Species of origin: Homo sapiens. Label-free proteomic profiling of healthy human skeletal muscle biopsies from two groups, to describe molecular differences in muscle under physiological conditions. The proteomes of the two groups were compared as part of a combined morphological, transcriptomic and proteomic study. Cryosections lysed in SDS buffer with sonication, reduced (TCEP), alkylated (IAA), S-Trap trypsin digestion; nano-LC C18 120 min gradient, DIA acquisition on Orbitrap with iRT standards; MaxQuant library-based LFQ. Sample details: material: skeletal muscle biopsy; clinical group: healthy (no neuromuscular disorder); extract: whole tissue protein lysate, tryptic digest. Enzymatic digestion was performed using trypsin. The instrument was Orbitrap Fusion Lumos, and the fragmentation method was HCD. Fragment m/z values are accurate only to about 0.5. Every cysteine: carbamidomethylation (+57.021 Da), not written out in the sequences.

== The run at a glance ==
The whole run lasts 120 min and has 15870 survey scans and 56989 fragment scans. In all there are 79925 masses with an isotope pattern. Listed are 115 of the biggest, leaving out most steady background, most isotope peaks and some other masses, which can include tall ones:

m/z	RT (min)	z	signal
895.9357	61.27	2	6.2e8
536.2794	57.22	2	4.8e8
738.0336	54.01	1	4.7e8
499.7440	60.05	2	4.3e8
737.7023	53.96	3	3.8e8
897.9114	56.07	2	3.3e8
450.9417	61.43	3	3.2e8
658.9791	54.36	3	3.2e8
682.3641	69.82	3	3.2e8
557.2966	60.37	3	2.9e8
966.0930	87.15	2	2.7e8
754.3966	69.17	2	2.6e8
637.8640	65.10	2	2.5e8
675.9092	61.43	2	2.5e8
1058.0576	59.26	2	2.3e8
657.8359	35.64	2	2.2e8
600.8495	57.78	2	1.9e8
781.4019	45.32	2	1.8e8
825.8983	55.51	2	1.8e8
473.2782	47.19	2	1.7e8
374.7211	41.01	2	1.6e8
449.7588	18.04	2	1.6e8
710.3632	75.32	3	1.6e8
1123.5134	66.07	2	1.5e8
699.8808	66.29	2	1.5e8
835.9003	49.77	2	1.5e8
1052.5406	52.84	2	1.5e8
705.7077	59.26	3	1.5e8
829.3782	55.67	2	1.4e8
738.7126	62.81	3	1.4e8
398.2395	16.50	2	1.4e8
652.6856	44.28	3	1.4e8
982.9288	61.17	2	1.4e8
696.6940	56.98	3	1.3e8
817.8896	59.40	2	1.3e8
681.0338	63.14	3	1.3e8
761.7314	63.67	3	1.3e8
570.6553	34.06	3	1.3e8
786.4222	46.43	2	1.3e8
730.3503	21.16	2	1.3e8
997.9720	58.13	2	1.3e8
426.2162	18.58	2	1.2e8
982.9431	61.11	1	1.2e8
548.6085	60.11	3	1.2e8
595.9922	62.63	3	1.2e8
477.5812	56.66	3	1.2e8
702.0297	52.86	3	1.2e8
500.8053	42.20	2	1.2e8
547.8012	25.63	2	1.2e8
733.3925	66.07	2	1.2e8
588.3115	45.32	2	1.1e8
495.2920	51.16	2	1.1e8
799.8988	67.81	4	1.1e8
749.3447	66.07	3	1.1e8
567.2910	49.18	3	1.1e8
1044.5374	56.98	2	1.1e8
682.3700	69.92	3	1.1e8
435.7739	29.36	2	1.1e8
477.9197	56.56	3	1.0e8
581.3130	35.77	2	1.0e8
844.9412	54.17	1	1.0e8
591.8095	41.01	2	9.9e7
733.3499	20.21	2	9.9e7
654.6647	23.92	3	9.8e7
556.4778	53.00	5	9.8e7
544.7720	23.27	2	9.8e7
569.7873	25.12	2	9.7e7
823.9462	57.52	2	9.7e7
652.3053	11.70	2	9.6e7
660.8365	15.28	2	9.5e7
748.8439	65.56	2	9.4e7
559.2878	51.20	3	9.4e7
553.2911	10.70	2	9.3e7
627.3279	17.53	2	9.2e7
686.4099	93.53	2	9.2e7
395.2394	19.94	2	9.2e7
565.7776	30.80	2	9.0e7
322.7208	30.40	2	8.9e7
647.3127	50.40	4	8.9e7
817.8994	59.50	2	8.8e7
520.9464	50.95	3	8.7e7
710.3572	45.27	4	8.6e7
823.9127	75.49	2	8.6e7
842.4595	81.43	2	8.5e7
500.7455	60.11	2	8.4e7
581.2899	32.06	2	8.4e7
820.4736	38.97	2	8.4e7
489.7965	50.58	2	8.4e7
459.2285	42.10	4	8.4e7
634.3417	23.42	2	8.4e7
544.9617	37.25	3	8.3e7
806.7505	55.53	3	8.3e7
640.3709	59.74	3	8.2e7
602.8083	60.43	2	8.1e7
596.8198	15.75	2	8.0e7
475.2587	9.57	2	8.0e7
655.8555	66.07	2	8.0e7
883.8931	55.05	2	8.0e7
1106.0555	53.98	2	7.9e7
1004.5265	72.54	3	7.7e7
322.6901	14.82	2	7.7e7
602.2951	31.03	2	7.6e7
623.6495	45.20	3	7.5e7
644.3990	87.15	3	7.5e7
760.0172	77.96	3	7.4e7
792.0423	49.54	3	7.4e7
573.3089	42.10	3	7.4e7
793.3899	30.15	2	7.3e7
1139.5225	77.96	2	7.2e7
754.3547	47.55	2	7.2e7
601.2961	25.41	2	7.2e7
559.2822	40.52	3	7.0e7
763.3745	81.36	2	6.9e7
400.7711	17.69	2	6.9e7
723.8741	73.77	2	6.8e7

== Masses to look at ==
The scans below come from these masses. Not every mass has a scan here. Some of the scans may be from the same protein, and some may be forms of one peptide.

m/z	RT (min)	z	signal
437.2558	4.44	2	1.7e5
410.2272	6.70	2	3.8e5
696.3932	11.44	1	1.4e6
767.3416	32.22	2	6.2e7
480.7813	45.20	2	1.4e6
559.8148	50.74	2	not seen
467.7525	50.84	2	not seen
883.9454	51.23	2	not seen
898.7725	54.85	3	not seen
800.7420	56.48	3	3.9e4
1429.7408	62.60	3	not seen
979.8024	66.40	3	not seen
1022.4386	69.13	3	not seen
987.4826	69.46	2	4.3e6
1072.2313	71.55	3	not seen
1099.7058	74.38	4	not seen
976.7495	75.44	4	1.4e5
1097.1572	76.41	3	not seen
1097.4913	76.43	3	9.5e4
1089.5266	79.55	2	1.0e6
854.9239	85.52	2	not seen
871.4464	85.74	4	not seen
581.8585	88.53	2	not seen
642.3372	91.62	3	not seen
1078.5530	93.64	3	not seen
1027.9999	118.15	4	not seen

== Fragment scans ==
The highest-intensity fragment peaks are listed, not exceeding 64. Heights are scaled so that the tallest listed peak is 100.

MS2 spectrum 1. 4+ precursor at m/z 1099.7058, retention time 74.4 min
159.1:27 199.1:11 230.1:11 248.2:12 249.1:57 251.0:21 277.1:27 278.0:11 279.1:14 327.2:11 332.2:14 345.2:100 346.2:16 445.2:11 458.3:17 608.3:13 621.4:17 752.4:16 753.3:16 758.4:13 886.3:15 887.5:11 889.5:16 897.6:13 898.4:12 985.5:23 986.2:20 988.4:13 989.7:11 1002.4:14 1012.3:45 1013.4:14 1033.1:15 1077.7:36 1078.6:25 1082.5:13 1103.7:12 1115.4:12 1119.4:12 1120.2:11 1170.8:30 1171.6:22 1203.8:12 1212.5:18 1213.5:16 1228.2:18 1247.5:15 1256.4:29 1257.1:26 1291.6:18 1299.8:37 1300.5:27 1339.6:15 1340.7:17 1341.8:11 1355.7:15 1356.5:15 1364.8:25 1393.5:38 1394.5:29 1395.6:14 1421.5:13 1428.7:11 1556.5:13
Proposed peptide: LYSEDYDDNYDYLESGNWMNDYDSTSHDVHMYLPTK (almost certain, 99%)
From: a variant or close relative of Phosphorylase b kinase regulatory subunit alpha, skeletal muscle isoform (PHKA1, P46020)
Matched peaks: immonium W at 159.1 | y2-H2O or y4²⁺ at 230.1 | y2 at 248.2 | a2 at 249.1 | b2 at 277.1 | y3-H2O at 327.2 | y3 at 345.2 | y7²⁺ at 445.2 | y4 at 458.3 | b5 at 608.3 | y5 at 621.4 | y6 at 752.4 | y13²⁺ at 758.4 | b7 at 886.3 | b7 isotope at 887.5 | y7 at 889.5 | y15²⁺ at 897.6 | y8 at 988.4 | y17²⁺ at 1012.3 | y18²⁺ at 1077.7 | y9 at 1103.7 | b9 at 1115.4 | y19²⁺ or y29³⁺ at 1170.8 | y21²⁺ at 1256.4 | y22²⁺ at 1299.8 | b11 at 1393.5 | b11 isotope at 1394.5 | y12 at 1428.7 | b12 at 1556.5

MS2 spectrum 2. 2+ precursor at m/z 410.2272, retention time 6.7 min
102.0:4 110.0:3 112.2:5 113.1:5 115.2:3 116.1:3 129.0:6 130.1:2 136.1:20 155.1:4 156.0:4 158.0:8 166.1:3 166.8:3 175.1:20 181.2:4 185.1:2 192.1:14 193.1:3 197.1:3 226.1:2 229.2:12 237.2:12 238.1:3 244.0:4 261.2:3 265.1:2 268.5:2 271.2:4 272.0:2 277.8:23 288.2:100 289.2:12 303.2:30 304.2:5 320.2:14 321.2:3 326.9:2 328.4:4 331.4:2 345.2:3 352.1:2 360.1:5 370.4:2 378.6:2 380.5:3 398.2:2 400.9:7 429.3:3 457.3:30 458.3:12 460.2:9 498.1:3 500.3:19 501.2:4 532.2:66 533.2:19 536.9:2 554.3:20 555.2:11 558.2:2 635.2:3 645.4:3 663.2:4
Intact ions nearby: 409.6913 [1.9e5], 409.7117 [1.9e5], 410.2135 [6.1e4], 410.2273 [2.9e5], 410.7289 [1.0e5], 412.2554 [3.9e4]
Proposed peptide: EGTLMIR (less likely, 25%)
Matched peaks: a1 at 102.0 | y1 at 175.1 | y2 at 288.2 | y4 or b5 at 532.2 | b6 at 645.4

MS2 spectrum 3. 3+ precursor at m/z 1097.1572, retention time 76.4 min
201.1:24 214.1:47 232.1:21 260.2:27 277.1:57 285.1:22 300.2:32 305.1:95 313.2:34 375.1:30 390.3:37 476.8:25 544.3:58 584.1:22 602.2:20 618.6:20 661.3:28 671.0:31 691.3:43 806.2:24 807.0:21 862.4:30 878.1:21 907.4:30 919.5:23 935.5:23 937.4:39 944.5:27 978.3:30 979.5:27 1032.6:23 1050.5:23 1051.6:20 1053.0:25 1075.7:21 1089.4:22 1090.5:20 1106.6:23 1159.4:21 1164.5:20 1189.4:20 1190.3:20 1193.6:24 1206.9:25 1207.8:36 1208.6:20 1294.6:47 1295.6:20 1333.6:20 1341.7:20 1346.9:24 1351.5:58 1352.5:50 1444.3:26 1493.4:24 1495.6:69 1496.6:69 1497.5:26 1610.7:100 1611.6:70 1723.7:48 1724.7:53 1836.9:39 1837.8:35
Proposed peptide: SGCVDTEEADIYLLIDGSGSTQATDFHEMK (almost certain, 99%)
From: Collagen alpha-6(VI) chain (COL6A6, A6NMZ7)
Matched peaks: y2-H2O or b5²⁺ at 260.2 | a3 at 277.1 | b3 at 305.1 | y4 at 544.3 | b6-H2O at 602.2 | y5 at 691.3 | y15²⁺ at 806.2 | y16²⁺ at 862.4 | y7 at 907.4 | y8 at 978.3 | y9-NH3 at 1089.4 | y9 at 1106.6 | b11-H2O at 1159.4 | y22²⁺ at 1206.9 | y11 at 1294.6 | y11 isotope at 1295.6 | y12-H2O at 1333.6 | y12 at 1351.5 | y12 isotope at 1352.5 | y27²⁺ at 1493.4 | y14 at 1495.6 | y14 isotope at 1496.6 | y15 at 1610.7 | y15 isotope at 1611.6 | y16 at 1723.7 | y16 isotope at 1724.7 | y17 at 1836.9 | y17 isotope at 1837.8

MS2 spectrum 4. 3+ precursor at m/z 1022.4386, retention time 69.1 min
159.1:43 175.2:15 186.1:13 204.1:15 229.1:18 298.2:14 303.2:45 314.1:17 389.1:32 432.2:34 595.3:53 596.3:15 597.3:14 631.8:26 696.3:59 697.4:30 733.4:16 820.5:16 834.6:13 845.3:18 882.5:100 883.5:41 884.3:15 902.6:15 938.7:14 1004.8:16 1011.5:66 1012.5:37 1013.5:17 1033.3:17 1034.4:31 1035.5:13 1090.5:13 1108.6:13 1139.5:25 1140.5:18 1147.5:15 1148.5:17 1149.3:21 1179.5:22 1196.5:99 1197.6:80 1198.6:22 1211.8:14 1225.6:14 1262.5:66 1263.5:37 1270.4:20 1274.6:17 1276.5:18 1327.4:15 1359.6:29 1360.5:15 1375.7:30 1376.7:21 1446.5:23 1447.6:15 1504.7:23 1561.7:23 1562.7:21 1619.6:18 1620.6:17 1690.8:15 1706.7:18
Proposed peptide: LDWDDRTMNDLEDSYGQEWTYEQR (almost certain, 99%)
From: Sodium/potassium-transporting ATPase subunit alpha-2 (ATP1A2, P50993)
Matched peaks: immonium W at 159.1 | y1 at 175.2 | b2 at 229.1 | y4²⁺ at 298.2 | y2 at 303.2 | y3 at 432.2 | y4 at 595.3 | y4 isotope at 596.3 | b10²⁺ at 631.8 | y5 at 696.3 | y5 isotope at 697.4 | y6 at 882.5 | y6 isotope at 883.5 | y14²⁺ at 902.6 | y7 at 1011.5 | y7 isotope at 1012.5 | b8 at 1033.3 | y8 at 1139.5 | y8 isotope at 1140.5 | b9 at 1147.5 | y9-NH3 at 1179.5 | y9 at 1196.5 | y9 isotope at 1197.6 | b10 at 1262.5 | b10 isotope at 1263.5 | y10 at 1359.6 | y10 isotope at 1360.5 | b11 at 1375.7 | b11 isotope at 1376.7 | y11 or b23²⁺ at 1446.5 | b12 at 1504.7 | y12 at 1561.7 | y12 isotope at 1562.7 | b13 at 1619.6 | b13 isotope at 1620.6 | y13 at 1690.8 | b14 at 1706.7

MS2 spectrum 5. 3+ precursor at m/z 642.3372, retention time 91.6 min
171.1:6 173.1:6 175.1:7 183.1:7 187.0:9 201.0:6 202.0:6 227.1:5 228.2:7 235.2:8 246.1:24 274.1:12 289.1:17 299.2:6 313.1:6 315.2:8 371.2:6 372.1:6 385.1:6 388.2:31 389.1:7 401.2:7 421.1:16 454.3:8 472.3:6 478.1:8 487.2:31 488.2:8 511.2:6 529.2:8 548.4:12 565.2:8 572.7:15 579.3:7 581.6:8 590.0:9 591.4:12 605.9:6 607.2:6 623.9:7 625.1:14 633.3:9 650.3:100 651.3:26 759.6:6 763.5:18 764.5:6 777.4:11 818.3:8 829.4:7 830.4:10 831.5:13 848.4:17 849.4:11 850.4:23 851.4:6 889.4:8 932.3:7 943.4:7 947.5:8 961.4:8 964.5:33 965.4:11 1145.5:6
Proposed peptide: CLFGLGEALNSIYVVGGR (almost certain, 99%)
From: Kelch-like protein 40 (KLHL40, Q2TBA0)
Matched peaks: y1 at 175.1 | a2 at 246.1 | b2 at 274.1 | y3 at 289.1 | y4-NH3 at 371.2 | y4 at 388.2 | y4 isotope at 389.1 | b3 at 421.1 | b9-H2O²⁺ at 472.3 | b4 at 478.1 | y5 at 487.2 | y5 isotope at 488.2 | b10-H2O²⁺ at 529.2 | b11-H2O²⁺ at 572.7 | b5 at 591.4 | y6-NH3 at 633.3 | y6 at 650.3 | y6 isotope at 651.3 | y7 at 763.5 | y7 isotope at 764.5 | b7 at 777.4 | b8-H2O at 830.4 | b8 at 848.4 | b8 isotope at 849.4 | y8 at 850.4 | y8 isotope at 851.4 | y9-NH3 at 947.5 | b9 at 961.4 | y9 at 964.5 | y9 isotope at 965.4 | b11-NH3 at 1145.5

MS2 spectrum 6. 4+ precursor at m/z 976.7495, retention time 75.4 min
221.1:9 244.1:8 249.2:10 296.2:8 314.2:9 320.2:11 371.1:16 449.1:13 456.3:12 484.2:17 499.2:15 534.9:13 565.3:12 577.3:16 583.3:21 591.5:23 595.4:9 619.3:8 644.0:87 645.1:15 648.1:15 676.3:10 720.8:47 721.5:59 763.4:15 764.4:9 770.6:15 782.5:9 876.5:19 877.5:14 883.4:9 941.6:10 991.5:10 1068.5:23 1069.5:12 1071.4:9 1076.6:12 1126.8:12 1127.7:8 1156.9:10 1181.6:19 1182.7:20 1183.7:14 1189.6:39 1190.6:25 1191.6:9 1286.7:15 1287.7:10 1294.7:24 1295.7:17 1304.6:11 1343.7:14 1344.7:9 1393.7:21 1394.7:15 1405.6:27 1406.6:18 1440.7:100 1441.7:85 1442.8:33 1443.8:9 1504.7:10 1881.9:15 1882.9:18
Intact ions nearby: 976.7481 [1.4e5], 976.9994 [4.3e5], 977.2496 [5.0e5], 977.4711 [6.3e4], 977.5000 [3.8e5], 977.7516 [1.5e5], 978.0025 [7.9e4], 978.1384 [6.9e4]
Proposed peptide: SRPSAPWTGQIIVTEEEPSEGIVPGPPTDLSVTEATR (almost certain, 99%)
From: Myomesin-1 (MYOM1, P52179)
Matched peaks: b2 at 244.1 | b5 at 499.2 | b10²⁺ at 534.9 | y5 at 577.3 | b11²⁺ at 591.5 | y11²⁺ at 595.4 | y12²⁺ at 644.0 | b12²⁺ at 648.1 | y6 at 676.3 | y14²⁺ at 720.8 | y7 at 763.4 | y15²⁺ at 770.6 | b7 at 782.5 | y8 at 876.5 | y8 isotope at 877.5 | b8 at 883.4 | b17²⁺ at 941.6 | y9 at 991.5 | b10 at 1068.5 | b10 isotope at 1069.5 | y21²⁺ at 1076.6 | b21²⁺ at 1126.8 | b11 at 1181.6 | y11 at 1189.6 | y11 isotope at 1190.6 | y12 at 1286.7 | y12 isotope at 1287.7 | b12 at 1294.7 | b12 isotope at 1295.7 | y13 at 1343.7 | y13 isotope at 1344.7 | b13 at 1393.7 | b13 isotope at 1394.7 | y14 at 1440.7 | y14 isotope at 1441.7 | b17 at 1881.9 | b17 isotope at 1882.9

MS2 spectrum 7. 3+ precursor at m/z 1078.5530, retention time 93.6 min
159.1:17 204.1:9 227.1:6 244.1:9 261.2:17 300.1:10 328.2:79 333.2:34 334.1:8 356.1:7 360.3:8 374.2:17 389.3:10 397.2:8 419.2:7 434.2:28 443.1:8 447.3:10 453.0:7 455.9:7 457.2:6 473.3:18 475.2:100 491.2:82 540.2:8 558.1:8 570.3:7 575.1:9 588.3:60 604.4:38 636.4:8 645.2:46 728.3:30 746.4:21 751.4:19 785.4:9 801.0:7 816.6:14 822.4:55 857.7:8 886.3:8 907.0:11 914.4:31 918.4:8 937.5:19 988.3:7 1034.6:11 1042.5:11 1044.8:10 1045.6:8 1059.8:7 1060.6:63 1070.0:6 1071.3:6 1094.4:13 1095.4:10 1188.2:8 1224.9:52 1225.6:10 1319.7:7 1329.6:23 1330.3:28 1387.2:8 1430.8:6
Proposed peptide: WGESDPLPYVVYGHTVLSHMDLVYVIGGK selected as M+2 (highly likely, 90%)
From: Kelch-like protein 40 (KLHL40, Q2TBA0)
Matched peaks: immonium W at 159.1 | y2 at 204.1 | b2 at 244.1 | y3 at 261.2 | y4 at 374.2 | y5 at 473.3 | b5 at 575.1 | y6 at 636.4 | b7 at 785.4 | b14²⁺ at 801.0 | y15²⁺ or y22³⁺ at 816.6 | y19²⁺ at 1044.8 | b19-H2O²⁺ at 1060.6 | y20²⁺ or y10 at 1094.4 | y24²⁺ at 1329.6 | y25²⁺ at 1387.2

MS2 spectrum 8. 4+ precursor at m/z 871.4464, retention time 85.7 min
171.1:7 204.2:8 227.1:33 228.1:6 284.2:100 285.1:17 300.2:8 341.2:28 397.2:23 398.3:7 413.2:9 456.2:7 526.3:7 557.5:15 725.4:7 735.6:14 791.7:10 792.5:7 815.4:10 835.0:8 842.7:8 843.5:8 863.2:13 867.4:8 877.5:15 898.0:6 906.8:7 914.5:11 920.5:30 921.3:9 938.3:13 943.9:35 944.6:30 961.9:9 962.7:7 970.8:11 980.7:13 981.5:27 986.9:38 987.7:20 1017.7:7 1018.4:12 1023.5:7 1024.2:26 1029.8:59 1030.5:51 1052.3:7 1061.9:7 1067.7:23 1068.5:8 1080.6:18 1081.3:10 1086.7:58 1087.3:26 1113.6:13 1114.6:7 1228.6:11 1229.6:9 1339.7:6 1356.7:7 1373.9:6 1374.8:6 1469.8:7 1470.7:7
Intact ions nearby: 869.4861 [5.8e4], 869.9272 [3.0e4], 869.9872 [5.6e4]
Proposed peptide: [Acetyl]-ALGLEQAEEQRLYQQTLLQDGLKDMLDHGK (almost certain, 99%)
From: Kelch-like protein 40 (KLHL40, Q2TBA0)
Matched peaks: y3²⁺ at 171.1 | y2 at 204.2 | b2 at 227.1 | b3 at 284.2 | y3 at 341.2 | b4 at 397.2 | b4 isotope at 398.3 | y4 at 456.2 | b5 at 526.3 | y10²⁺ at 557.5 | b7 at 725.4 | y13²⁺ at 735.6 | y7 at 815.4 | y15²⁺ at 842.7 | y16²⁺ at 906.8 | y23³⁺ at 920.5 | y24³⁺ at 943.9 | y17²⁺ at 970.8 | y25³⁺ at 986.9 | y26³⁺ at 1029.8 | y18²⁺ at 1052.3 | y28³⁺ at 1086.7 | y10 at 1113.6 | y10 isotope at 1114.6 | y11 at 1228.6 | y11 isotope at 1229.6 | y12-NH3 at 1339.7 | y12 at 1356.7 | y13 at 1469.8

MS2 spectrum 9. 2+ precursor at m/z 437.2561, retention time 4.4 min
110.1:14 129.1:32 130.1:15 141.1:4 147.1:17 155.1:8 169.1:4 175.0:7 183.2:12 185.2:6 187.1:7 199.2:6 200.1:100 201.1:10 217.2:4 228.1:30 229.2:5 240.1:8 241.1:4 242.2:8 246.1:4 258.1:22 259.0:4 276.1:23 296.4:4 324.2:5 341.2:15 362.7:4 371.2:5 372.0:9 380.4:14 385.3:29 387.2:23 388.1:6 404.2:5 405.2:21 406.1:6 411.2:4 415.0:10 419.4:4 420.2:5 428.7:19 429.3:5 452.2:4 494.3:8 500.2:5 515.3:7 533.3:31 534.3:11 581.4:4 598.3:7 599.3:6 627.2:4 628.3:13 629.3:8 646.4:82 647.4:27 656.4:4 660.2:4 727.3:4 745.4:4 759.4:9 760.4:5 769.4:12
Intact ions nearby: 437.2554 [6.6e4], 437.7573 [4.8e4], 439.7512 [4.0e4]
Proposed peptide: NLLKEEK (highly likely, 90%)
From: Isoleucine--tRNA ligase, mitochondrial (IARS2, Q9NSE4) (or a close relative)
Matched peaks: y1-H2O at 129.1 | y1 at 147.1 | a2 at 200.1 | b2 at 228.1 | y2-H2O or y4-H2O²⁺ at 258.1 | y2 at 276.1 | b3-NH3 at 324.2 | b3 at 341.2 | y6²⁺ at 380.4 | y3-H2O at 387.2 | y3 at 405.2 | y3 isotope at 406.1 | b4-NH3 at 452.2 | y4-H2O at 515.3 | y4 at 533.3 | y4 isotope at 534.3 | b5-NH3 at 581.4 | b5 at 598.3 | y5 at 646.4 | y5 isotope at 647.4 | b6 at 727.3 | y6 at 759.4 | y6 isotope at 760.4

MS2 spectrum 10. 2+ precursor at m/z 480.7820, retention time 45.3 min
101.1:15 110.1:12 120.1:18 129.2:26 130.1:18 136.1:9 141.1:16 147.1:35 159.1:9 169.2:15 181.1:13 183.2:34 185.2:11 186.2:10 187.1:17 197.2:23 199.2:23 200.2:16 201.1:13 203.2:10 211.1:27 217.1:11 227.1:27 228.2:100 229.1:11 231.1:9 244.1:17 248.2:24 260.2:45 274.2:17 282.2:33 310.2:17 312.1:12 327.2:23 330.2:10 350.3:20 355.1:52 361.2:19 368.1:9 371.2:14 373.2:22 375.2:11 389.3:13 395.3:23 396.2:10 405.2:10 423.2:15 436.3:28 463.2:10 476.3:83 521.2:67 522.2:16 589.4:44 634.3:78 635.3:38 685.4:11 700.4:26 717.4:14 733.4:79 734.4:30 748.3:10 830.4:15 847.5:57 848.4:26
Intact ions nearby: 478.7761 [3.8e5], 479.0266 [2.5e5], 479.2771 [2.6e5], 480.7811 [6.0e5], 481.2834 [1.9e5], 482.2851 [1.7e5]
Proposed peptide: LNVLCLTK (almost certain, 99%)
From: Kelch-like protein 40 (KLHL40, Q2TBA0)
Matched peaks: y1 at 147.1 | b2-NH3 at 211.1 | b2 at 228.2 | y2-NH3 at 231.1 | y2 at 248.2 | b3-NH3 at 310.2 | b3 at 327.2 | y3 at 361.2 | y4 at 521.2 | y4 isotope at 522.2 | y5 at 634.3 | y5 isotope at 635.3 | y6 at 733.4 | y6 isotope at 734.4 | y7-NH3 at 830.4 | y7 at 847.5 | y7 isotope at 848.4

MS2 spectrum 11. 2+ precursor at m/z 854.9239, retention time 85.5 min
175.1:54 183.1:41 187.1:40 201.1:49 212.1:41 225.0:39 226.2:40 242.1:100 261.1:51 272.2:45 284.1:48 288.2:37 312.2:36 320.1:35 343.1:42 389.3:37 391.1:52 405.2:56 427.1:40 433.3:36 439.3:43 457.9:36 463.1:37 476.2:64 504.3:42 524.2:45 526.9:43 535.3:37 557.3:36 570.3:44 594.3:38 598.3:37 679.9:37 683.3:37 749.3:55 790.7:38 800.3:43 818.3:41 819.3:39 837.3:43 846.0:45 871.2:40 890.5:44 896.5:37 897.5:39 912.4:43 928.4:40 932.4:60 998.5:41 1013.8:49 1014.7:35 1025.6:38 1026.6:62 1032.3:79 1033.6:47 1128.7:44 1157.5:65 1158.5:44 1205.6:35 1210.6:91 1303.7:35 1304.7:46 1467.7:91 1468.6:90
Proposed peptide: LQYFMEQ[Deamidated]FYGIIR (highly likely, 95%)
From: DNA-dependent protein kinase catalytic subunit (PRKDC, P78527)
Matched peaks: y1 at 175.1 | b2 at 242.1 | y2 at 288.2 | b3 at 405.2 | b5 at 683.3 | precursor-H2O²⁺ at 846.0 | y7 at 897.5 | y8 at 1026.6 | y9 at 1157.5 | y9 isotope at 1158.5 | y10 at 1304.7 | y11 at 1467.7 | y11 isotope at 1468.6

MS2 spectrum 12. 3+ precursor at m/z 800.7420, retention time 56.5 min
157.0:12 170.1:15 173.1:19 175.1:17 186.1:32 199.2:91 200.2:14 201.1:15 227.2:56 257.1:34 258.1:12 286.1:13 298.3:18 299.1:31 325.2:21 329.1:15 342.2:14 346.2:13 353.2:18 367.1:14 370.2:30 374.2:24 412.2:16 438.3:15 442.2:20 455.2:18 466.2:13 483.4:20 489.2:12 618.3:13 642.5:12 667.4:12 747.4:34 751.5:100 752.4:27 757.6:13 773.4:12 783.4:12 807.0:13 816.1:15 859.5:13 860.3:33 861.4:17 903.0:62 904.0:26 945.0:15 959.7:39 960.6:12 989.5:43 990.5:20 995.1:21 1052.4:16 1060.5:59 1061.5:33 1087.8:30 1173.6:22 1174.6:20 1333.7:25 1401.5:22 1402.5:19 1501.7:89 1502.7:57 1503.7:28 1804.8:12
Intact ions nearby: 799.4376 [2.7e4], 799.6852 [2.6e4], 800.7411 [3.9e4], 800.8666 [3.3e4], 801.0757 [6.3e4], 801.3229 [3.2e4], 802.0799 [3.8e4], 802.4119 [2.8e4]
Proposed peptide: IIANALSSEPACLAEIEEDKAR (almost certain, 99%)
From: DNA-dependent protein kinase catalytic subunit (PRKDC, P78527)
Matched peaks: y1-H2O at 157.0 | y1 at 175.1 | a2 at 199.2 | b2 at 227.2 | b3 at 298.3 | b7²⁺ at 342.2 | y3 or y6²⁺ at 374.2 | b4 at 412.2 | b5-NH3 at 466.2 | b5 at 483.4 | y4 at 489.2 | y5 at 618.3 | y11²⁺ at 667.4 | y6 at 747.4 | y13²⁺ at 751.5 | y14-H2O²⁺ at 807.0 | y14²⁺ at 816.1 | y15²⁺ at 859.5 | y7 at 860.3 | y7 isotope at 861.4 | y16²⁺ at 903.0 | y17²⁺ at 959.7 | y8 at 989.5 | y8 isotope at 990.5 | y18²⁺ at 995.1 | y19²⁺ at 1052.4 | y9 at 1060.5 | y9 isotope at 1061.5 | y20²⁺ at 1087.8 | y10 at 1173.6 | y10 isotope at 1174.6 | y11 at 1333.7 | y13 at 1501.7 | y13 isotope at 1502.7 | y16 at 1804.8

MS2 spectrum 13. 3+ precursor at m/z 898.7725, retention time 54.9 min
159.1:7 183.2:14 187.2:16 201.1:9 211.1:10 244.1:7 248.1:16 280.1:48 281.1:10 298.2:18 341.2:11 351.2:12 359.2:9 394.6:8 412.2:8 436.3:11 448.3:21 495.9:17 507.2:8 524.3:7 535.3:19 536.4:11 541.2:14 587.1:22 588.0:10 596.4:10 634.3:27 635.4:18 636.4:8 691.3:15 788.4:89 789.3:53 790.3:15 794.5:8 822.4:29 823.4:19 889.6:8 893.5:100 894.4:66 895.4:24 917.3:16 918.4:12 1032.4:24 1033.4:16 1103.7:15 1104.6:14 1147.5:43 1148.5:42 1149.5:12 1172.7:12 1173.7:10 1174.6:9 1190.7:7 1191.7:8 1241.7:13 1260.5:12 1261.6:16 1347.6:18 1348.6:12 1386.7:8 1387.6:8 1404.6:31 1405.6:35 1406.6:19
Proposed peptide: LGQ[Deamidated]HVVGMAPLSVGSLDDEPGGEAETK (less likely, 35%); alternatively LGQHVVGMAPLSVGSLDDEPGGEAETK selected as M+1 (less likely, 30%)
Deamidation and a 13C precursor both add about 1 Da.
From: Elongation factor Ts, mitochondrial (TSFM, P43897), if the peptide is right
Matched peaks, assuming the first: y2 at 248.1 | y3-H2O at 359.2 | y8²⁺ at 394.6 | b8²⁺ at 412.2 | y4 at 448.3 | b12²⁺ at 596.4 | y6 at 634.3 | y7 at 691.3 | y8 at 788.4 | y8 isotope at 789.3 | b18²⁺ at 889.6 | y9 at 917.3 | y10 at 1032.4 | y10 isotope at 1033.4 | y11 at 1147.5 | b12 at 1191.7 | y12 at 1260.5 | y13 at 1347.6 | y13 isotope at 1348.6 | y14-H2O at 1386.7 | y14-NH3 at 1387.6 | y14 at 1404.6

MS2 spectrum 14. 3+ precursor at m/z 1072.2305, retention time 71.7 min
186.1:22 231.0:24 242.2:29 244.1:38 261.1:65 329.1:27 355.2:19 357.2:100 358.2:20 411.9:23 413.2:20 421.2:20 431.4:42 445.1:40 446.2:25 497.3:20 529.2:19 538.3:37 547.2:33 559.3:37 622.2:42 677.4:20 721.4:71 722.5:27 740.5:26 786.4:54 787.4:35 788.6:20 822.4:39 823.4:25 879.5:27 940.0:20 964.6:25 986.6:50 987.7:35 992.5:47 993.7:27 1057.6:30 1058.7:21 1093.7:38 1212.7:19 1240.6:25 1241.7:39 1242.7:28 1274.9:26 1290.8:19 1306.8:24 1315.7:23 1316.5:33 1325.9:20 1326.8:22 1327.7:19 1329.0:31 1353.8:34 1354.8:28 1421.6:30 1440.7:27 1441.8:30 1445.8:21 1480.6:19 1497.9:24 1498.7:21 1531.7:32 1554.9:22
Proposed peptide: RTVPPAVTGITFLSGGQSEEEASINLNAINK selected as M+1 (highly likely, 90%)
From: Fructose-bisphosphate aldolase A (ALDOA, P04075)
Matched peaks: y2-NH3 at 244.1 | y2 at 261.1 | a3 at 329.1 | b3 at 357.2 | b3 isotope at 358.2 | b8²⁺ at 411.9 | y4 at 445.1 | y10²⁺ at 529.2 | b11²⁺ at 547.2 | y5 at 559.3 | b6 at 622.2 | b13²⁺ at 677.4 | b7 at 721.4 | b7 isotope at 722.5 | b15-H2O²⁺ at 740.5 | y7 at 786.4 | y7 isotope at 787.4 | b8 at 822.4 | b8 isotope at 823.4 | b9 at 879.5 | a10 at 964.6 | y9 at 986.6 | b10 at 992.5 | b10 isotope at 993.7 | y10 at 1057.6 | y10 isotope at 1058.7 | b11 at 1093.7 | a12 at 1212.7 | b12 at 1240.6 | y12 at 1315.7 | b13 at 1353.8 | b13 isotope at 1354.8 | b14 at 1440.7 | b14 isotope at 1441.8 | b15 at 1497.9 | b15 isotope at 1498.7 | y14 at 1531.7 | b16 at 1554.9

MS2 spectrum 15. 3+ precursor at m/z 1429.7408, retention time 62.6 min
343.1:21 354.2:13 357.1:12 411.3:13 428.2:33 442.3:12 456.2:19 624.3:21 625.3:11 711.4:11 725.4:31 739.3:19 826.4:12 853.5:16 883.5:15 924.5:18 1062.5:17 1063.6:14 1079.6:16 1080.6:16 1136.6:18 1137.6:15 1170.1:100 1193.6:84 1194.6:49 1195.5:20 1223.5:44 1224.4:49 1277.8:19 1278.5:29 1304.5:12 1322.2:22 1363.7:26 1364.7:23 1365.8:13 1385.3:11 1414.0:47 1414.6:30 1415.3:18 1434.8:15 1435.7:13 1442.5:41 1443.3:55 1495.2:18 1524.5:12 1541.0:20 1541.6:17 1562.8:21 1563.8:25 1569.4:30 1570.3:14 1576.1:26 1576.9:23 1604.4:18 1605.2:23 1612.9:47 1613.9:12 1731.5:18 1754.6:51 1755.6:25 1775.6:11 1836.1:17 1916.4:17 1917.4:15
Proposed peptide: unassigned

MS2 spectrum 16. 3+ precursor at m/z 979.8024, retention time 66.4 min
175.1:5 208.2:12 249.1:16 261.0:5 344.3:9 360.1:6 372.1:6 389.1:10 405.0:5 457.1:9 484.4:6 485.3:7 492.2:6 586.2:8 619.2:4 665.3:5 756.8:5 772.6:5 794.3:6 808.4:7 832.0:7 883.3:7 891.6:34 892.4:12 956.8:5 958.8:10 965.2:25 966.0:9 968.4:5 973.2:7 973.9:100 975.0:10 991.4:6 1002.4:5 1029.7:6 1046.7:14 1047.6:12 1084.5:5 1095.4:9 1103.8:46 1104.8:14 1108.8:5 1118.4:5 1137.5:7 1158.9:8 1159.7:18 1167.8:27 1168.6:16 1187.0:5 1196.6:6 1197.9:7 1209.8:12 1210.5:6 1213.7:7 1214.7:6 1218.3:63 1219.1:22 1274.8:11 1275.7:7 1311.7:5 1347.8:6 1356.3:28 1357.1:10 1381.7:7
Proposed peptide: QPYITQNYFPVGTVVEYECRPGYR selected as M+1 (about even, 40%); alternatively QPYITQN[Deamidated]YFPVGTVVEYECRPGYR (less likely, 20%); alternatively QPYITQ[Deamidated]NYFPVGTVVEYECRPGYR (less likely, 10%)
From: Isoform 1 of Complement decay-accelerating factor (CD55, P08174-2) (or a close relative), if the peptide is right
Matched peaks, assuming the first: y1 at 175.1 | b2-H2O at 208.2 | b3-NH3 at 372.1 | b3 at 389.1 | b4-NH3 at 485.3 | y4 at 492.2 | y6 at 808.4 | y15²⁺ at 891.6 | y16²⁺ at 965.2 | y17²⁺ at 1046.7 | y18²⁺ at 1103.8 | b9-H2O at 1137.5 | y19²⁺ at 1167.8 | y20²⁺ at 1218.3 | y21²⁺ at 1274.8 | y22²⁺ at 1356.3 | b23²⁺ at 1381.7

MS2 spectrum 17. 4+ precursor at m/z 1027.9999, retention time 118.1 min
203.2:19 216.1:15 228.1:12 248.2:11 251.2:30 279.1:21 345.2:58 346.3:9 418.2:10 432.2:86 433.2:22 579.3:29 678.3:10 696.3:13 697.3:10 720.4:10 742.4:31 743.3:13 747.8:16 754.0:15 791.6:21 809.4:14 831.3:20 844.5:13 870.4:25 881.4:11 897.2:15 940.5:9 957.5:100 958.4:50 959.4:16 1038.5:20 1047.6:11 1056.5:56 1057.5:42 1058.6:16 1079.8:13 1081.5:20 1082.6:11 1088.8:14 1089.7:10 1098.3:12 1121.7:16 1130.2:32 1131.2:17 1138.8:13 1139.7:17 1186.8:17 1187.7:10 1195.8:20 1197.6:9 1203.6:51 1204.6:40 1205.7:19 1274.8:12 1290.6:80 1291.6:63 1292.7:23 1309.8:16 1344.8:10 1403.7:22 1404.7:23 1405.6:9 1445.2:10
Proposed peptide: FMSQSDISNAIDQMAHIGQTTLTGSALSFVSQYFSPTK (almost certain, 99%)
From: Collagen alpha-6(VI) chain (COL6A6, A6NMZ7)
Matched peaks: y2 at 248.2 | a2 at 251.2 | b2 at 279.1 | y3 at 345.2 | y4 at 432.2 | y4 isotope at 433.2 | y5 at 579.3 | b6-H2O at 678.3 | b6 at 696.3 | y6 at 742.4 | y6 isotope at 743.3 | b7 at 809.4 | y7 at 870.4 | y8-NH3 at 940.5 | y8 at 957.5 | y8 isotope at 958.4 | y9 at 1056.5 | y9 isotope at 1057.5 | b10 at 1081.5 | b10 isotope at 1082.6 | b20²⁺ at 1088.8 | b21-H2O²⁺ at 1130.2 | y32³⁺ or b21²⁺ at 1138.8 | b22²⁺ at 1195.8 | y10 at 1203.6 | y10 isotope at 1204.6 | b24²⁺ at 1274.8 | y11 at 1290.6 | y11 isotope at 1291.6 | b26-H2O²⁺ at 1344.8 | y12 at 1403.7 | y12 isotope at 1404.7

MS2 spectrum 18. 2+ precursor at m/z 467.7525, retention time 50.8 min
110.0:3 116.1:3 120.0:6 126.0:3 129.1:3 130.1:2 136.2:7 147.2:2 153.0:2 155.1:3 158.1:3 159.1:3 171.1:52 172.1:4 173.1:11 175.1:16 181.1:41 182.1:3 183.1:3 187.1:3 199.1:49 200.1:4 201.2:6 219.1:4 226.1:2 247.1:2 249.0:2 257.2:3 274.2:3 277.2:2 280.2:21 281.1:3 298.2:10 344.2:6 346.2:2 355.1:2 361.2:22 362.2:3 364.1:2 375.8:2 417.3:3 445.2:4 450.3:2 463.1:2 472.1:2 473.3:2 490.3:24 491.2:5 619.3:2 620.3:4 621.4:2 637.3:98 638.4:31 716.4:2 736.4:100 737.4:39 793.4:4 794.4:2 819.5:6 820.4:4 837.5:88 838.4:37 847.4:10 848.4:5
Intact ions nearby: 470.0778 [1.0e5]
Proposed peptide: PTVFESVR (almost certain, 99%)
From: Kelch-like protein 40 (KLHL40, Q2TBA0)
Matched peaks: immonium F at 120.0 | y1-NH3 at 158.1 | a2 at 171.1 | y1 at 175.1 | b2-H2O at 181.1 | b2 at 199.1 | y2-NH3 at 257.2 | y2 at 274.2 | b3-H2O at 280.2 | b3 at 298.2 | y3-NH3 at 344.2 | y3 at 361.2 | y3 isotope at 362.2 | b4 at 445.2 | y4-NH3 at 473.3 | y4 at 490.3 | y4 isotope at 491.2 | y5-H2O at 619.3 | y5-NH3 at 620.3 | y5-NH3 isotope at 621.4 | y5 at 637.3 | y5 isotope at 638.4 | y6 at 736.4 | y6 isotope at 737.4 | y7-H2O at 819.5 | y7 at 837.5 | y7 isotope at 838.4

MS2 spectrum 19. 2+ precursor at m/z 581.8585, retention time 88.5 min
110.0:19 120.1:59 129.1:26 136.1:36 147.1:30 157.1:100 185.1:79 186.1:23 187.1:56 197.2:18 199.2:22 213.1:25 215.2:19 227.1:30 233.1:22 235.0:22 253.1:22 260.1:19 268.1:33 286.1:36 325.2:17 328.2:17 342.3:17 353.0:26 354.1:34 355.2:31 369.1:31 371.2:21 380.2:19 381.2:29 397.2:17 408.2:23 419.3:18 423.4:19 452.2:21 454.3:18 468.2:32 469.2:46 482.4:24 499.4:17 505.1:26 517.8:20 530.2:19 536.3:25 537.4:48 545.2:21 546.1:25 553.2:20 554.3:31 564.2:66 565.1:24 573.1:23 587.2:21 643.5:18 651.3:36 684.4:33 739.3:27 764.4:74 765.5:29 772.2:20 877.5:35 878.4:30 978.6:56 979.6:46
Proposed peptide: ALTLLDYLIK (about even, 50%); alternatively ALTLLDYLLK (about even, 50%)
The sequence fits with Ile and with Leu.
From: Epsin-2 (EPN2, O95208) (or a close relative)
Matched peaks, assuming the first: y1-H2O at 129.1 | immonium Y at 136.1 | y1 at 147.1 | a2 at 157.1 | b2 at 185.1 | y2 at 260.1 | b3-H2O at 268.1 | b3 at 286.1 | a4 at 371.2 | b4-H2O at 381.2 | y4 at 536.3 | precursor-H2O²⁺ at 573.1 | y5 at 651.3 | y6 at 764.4 | y6 isotope at 765.5 | y7 at 877.5 | y8 at 978.6

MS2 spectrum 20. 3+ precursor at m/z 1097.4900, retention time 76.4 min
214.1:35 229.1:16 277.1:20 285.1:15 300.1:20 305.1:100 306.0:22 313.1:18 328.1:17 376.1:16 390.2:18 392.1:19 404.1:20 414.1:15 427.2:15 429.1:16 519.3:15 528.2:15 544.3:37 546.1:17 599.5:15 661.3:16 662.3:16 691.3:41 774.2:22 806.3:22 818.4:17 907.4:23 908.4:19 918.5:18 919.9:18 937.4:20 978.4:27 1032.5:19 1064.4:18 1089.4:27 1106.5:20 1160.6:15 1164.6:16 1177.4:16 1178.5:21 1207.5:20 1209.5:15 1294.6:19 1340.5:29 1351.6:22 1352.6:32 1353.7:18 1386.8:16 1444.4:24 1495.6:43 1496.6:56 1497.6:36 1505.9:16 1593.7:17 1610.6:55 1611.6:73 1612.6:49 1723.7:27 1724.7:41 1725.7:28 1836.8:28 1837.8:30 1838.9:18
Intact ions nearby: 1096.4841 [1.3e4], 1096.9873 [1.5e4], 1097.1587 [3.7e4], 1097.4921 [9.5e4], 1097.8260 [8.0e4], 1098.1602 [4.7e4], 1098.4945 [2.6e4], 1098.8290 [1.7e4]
Proposed peptide: SGCVDTEEADIYLLIDGSGSTQATDFHEMK selected as M+1 (highly likely, 90%)
From: Collagen alpha-6(VI) chain (COL6A6, A6NMZ7)
Matched peaks: a3 at 277.1 | b3 at 305.1 | a4 at 376.1 | y3-NH3 at 390.2 | b4 at 404.1 | b5 at 519.3 | y4 at 544.3 | y5 at 691.3 | y6 at 806.3 | y7 at 907.4 | y8 at 978.4 | b10 at 1064.4 | y9-NH3 at 1089.4 | y9 at 1106.5 | b11 at 1177.4 | y10 at 1207.5 | y11 at 1294.6 | b12 at 1340.5 | y12 at 1351.6 | y14 at 1495.6 | y15 at 1610.6 | y16 at 1723.7 | y17 at 1836.8 | y17 isotope at 1837.8

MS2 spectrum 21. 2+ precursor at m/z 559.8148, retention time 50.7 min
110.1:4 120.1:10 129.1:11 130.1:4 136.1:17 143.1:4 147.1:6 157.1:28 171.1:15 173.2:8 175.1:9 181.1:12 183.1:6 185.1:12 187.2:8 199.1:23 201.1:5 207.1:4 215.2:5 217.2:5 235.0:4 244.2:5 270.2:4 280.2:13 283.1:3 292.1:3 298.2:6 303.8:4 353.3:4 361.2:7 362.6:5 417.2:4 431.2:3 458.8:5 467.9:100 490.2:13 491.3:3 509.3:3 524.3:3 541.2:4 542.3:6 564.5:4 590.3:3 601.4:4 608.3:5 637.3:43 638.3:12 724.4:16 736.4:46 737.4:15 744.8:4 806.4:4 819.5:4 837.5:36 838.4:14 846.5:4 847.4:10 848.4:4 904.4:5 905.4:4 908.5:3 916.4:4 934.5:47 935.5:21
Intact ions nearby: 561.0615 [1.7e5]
Compared with scan 18, the neutral mass is about 184.12 Da heavier. Recurring here: that scan's y1, y3, y4, y5, y6 and y7.
Proposed peptide: ALPTVFESVR (almost certain, 99%)
From: Kelch-like protein 40 (KLHL40, Q2TBA0)
Matched peaks: immonium F at 120.1 | a2 or y1-H2O at 157.1 | y1 at 175.1 | b2 at 185.1 | y3 at 361.2 | y8²⁺ at 467.9 | y4 at 490.2 | y4 isotope at 491.3 | y9²⁺ at 524.3 | a6 at 601.4 | y5 at 637.3 | y5 isotope at 638.3 | y6 at 736.4 | y6 isotope at 737.4 | y7-H2O at 819.5 | y7 at 837.5 | y7 isotope at 838.4 | y8 at 934.5 | y8 isotope at 935.5

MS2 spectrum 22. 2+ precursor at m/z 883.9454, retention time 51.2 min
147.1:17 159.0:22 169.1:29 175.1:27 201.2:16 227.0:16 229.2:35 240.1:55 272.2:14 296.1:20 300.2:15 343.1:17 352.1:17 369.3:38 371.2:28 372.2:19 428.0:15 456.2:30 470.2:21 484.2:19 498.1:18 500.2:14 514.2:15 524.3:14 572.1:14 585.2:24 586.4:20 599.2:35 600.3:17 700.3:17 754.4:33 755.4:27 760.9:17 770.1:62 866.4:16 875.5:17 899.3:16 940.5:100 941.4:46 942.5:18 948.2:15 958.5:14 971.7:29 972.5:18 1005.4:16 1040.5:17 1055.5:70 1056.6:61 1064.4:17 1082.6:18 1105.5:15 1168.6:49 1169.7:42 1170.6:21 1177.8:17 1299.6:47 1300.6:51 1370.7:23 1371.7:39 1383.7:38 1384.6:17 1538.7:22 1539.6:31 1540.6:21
Proposed peptide: VEPAAMLN[Deamidated]GEGLQSPPR (about even, 50%); alternatively VEPAAMLNGEGLQ[Deamidated]SPPR (about even, 50%)
Same sequence; the site is what is uncertain.
From: Synaptopodin 2-like protein (SYNPO2L, Q9H987)
Matched peaks, assuming the first: y1 at 175.1 | a2 at 201.2 | b2 at 229.2 | y2 at 272.2 | y3 at 369.3 | y4 at 456.2 | b6 at 599.2 | b6 isotope at 600.3 | y7 at 754.4 | y15-H2O²⁺ at 760.9 | y15²⁺ at 770.1 | b9-H2O or y8-NH3 at 866.4 | y9 at 940.5 | y9 isotope at 941.4 | y10 at 1055.5 | y11 at 1168.6 | y11 isotope at 1169.7 | y12 at 1299.6 | y13 at 1370.7 | y15 at 1538.7

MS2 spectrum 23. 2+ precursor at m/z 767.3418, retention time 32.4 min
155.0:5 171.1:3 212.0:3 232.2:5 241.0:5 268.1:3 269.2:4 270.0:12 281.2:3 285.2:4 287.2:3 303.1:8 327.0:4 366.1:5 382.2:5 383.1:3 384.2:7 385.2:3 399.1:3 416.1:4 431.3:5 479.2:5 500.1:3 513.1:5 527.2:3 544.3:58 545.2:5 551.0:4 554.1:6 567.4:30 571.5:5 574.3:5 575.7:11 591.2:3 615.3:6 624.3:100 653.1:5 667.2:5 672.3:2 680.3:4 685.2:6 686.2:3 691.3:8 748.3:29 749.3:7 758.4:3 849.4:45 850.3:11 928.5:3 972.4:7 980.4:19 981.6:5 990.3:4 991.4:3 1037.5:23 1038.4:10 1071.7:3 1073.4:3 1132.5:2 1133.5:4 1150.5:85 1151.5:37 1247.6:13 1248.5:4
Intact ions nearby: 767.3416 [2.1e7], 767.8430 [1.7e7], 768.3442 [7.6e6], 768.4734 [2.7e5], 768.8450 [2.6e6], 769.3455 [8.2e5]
Proposed peptide: no reliable match

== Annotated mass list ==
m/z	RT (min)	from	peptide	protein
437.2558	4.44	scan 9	NLLKEEK	IARS2 (or a close relative)
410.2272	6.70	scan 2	EGTLMIR (only a guess)	-
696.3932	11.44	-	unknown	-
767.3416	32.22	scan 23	unknown	-
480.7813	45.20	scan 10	LNVLCLTK	KLHL40
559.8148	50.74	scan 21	ALPTVFESVR	KLHL40
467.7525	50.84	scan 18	PTVFESVR	KLHL40
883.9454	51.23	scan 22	VEPAAMLN[Deamidated]GEGLQSPPR (site uncertain)	SYNPO2L
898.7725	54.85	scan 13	LGQ[Deamidated]HVVGMAPLSVGSLDDEPGGEAETK (only a guess)	TSFM, if the peptide is right
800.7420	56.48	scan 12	IIANALSSEPACLAEIEEDKAR	PRKDC
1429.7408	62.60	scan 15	unknown	-
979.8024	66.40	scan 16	QPYITQNYFPVGTVVEYECRPGYR selected as M+1 (only a guess)	CD55 (or a close relative), if the peptide is right
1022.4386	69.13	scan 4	LDWDDRTMNDLEDSYGQEWTYEQR	ATP1A2
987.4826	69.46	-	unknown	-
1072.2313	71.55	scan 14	RTVPPAVTGITFLSGGQSEEEASINLNAINK selected as M+1	ALDOA
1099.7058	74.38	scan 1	LYSEDYDDNYDYLESGNWMNDYDSTSHDVHMYLPTK	a variant or close relative of PHKA1
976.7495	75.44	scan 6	SRPSAPWTGQIIVTEEEPSEGIVPGPPTDLSVTEATR	MYOM1
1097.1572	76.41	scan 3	SGCVDTEEADIYLLIDGSGSTQATDFHEMK	COL6A6
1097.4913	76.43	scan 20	SGCVDTEEADIYLLIDGSGSTQATDFHEMK selected as M+1	COL6A6
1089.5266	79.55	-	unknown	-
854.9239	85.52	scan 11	LQYFMEQ[Deamidated]FYGIIR	PRKDC
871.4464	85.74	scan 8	[Acetyl]-ALGLEQAEEQRLYQQTLLQDGLKDMLDHGK	KLHL40
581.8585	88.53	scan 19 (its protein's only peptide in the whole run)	ALTLLDYLIK (I or L uncertain)	EPN2 (or a close relative) (rests on one peptide)
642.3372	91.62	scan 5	CLFGLGEALNSIYVVGGR	KLHL40
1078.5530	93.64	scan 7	WGESDPLPYVVYGHTVLSHMDLVYVIGGK selected as M+2	KLHL40
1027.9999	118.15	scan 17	FMSQSDISNAIDQMAHIGQTTLTGSALSFVSQYFSPTK	COL6A6

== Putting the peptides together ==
- Scans 3, 17 and 20: 2 peptides of Collagen alpha-6(VI) chain (COL6A6, A6NMZ7). These scans cover residues 427-456 and 679-716 of its 2263 residues.
- Scans 5, 7, 8, 10, 18 and 21: 6 peptides of Kelch-like protein 40 (KLHL40, Q2TBA0). These scans cover residues 2-31, 216-225, 403-420, 442-470 and 613-620 of its 621 residues.
- Scans 11 and 12: 2 peptides of DNA-dependent protein kinase catalytic subunit (PRKDC, P78527). These scans cover residues 338-350 and 3336-3357 of its 4128 residues.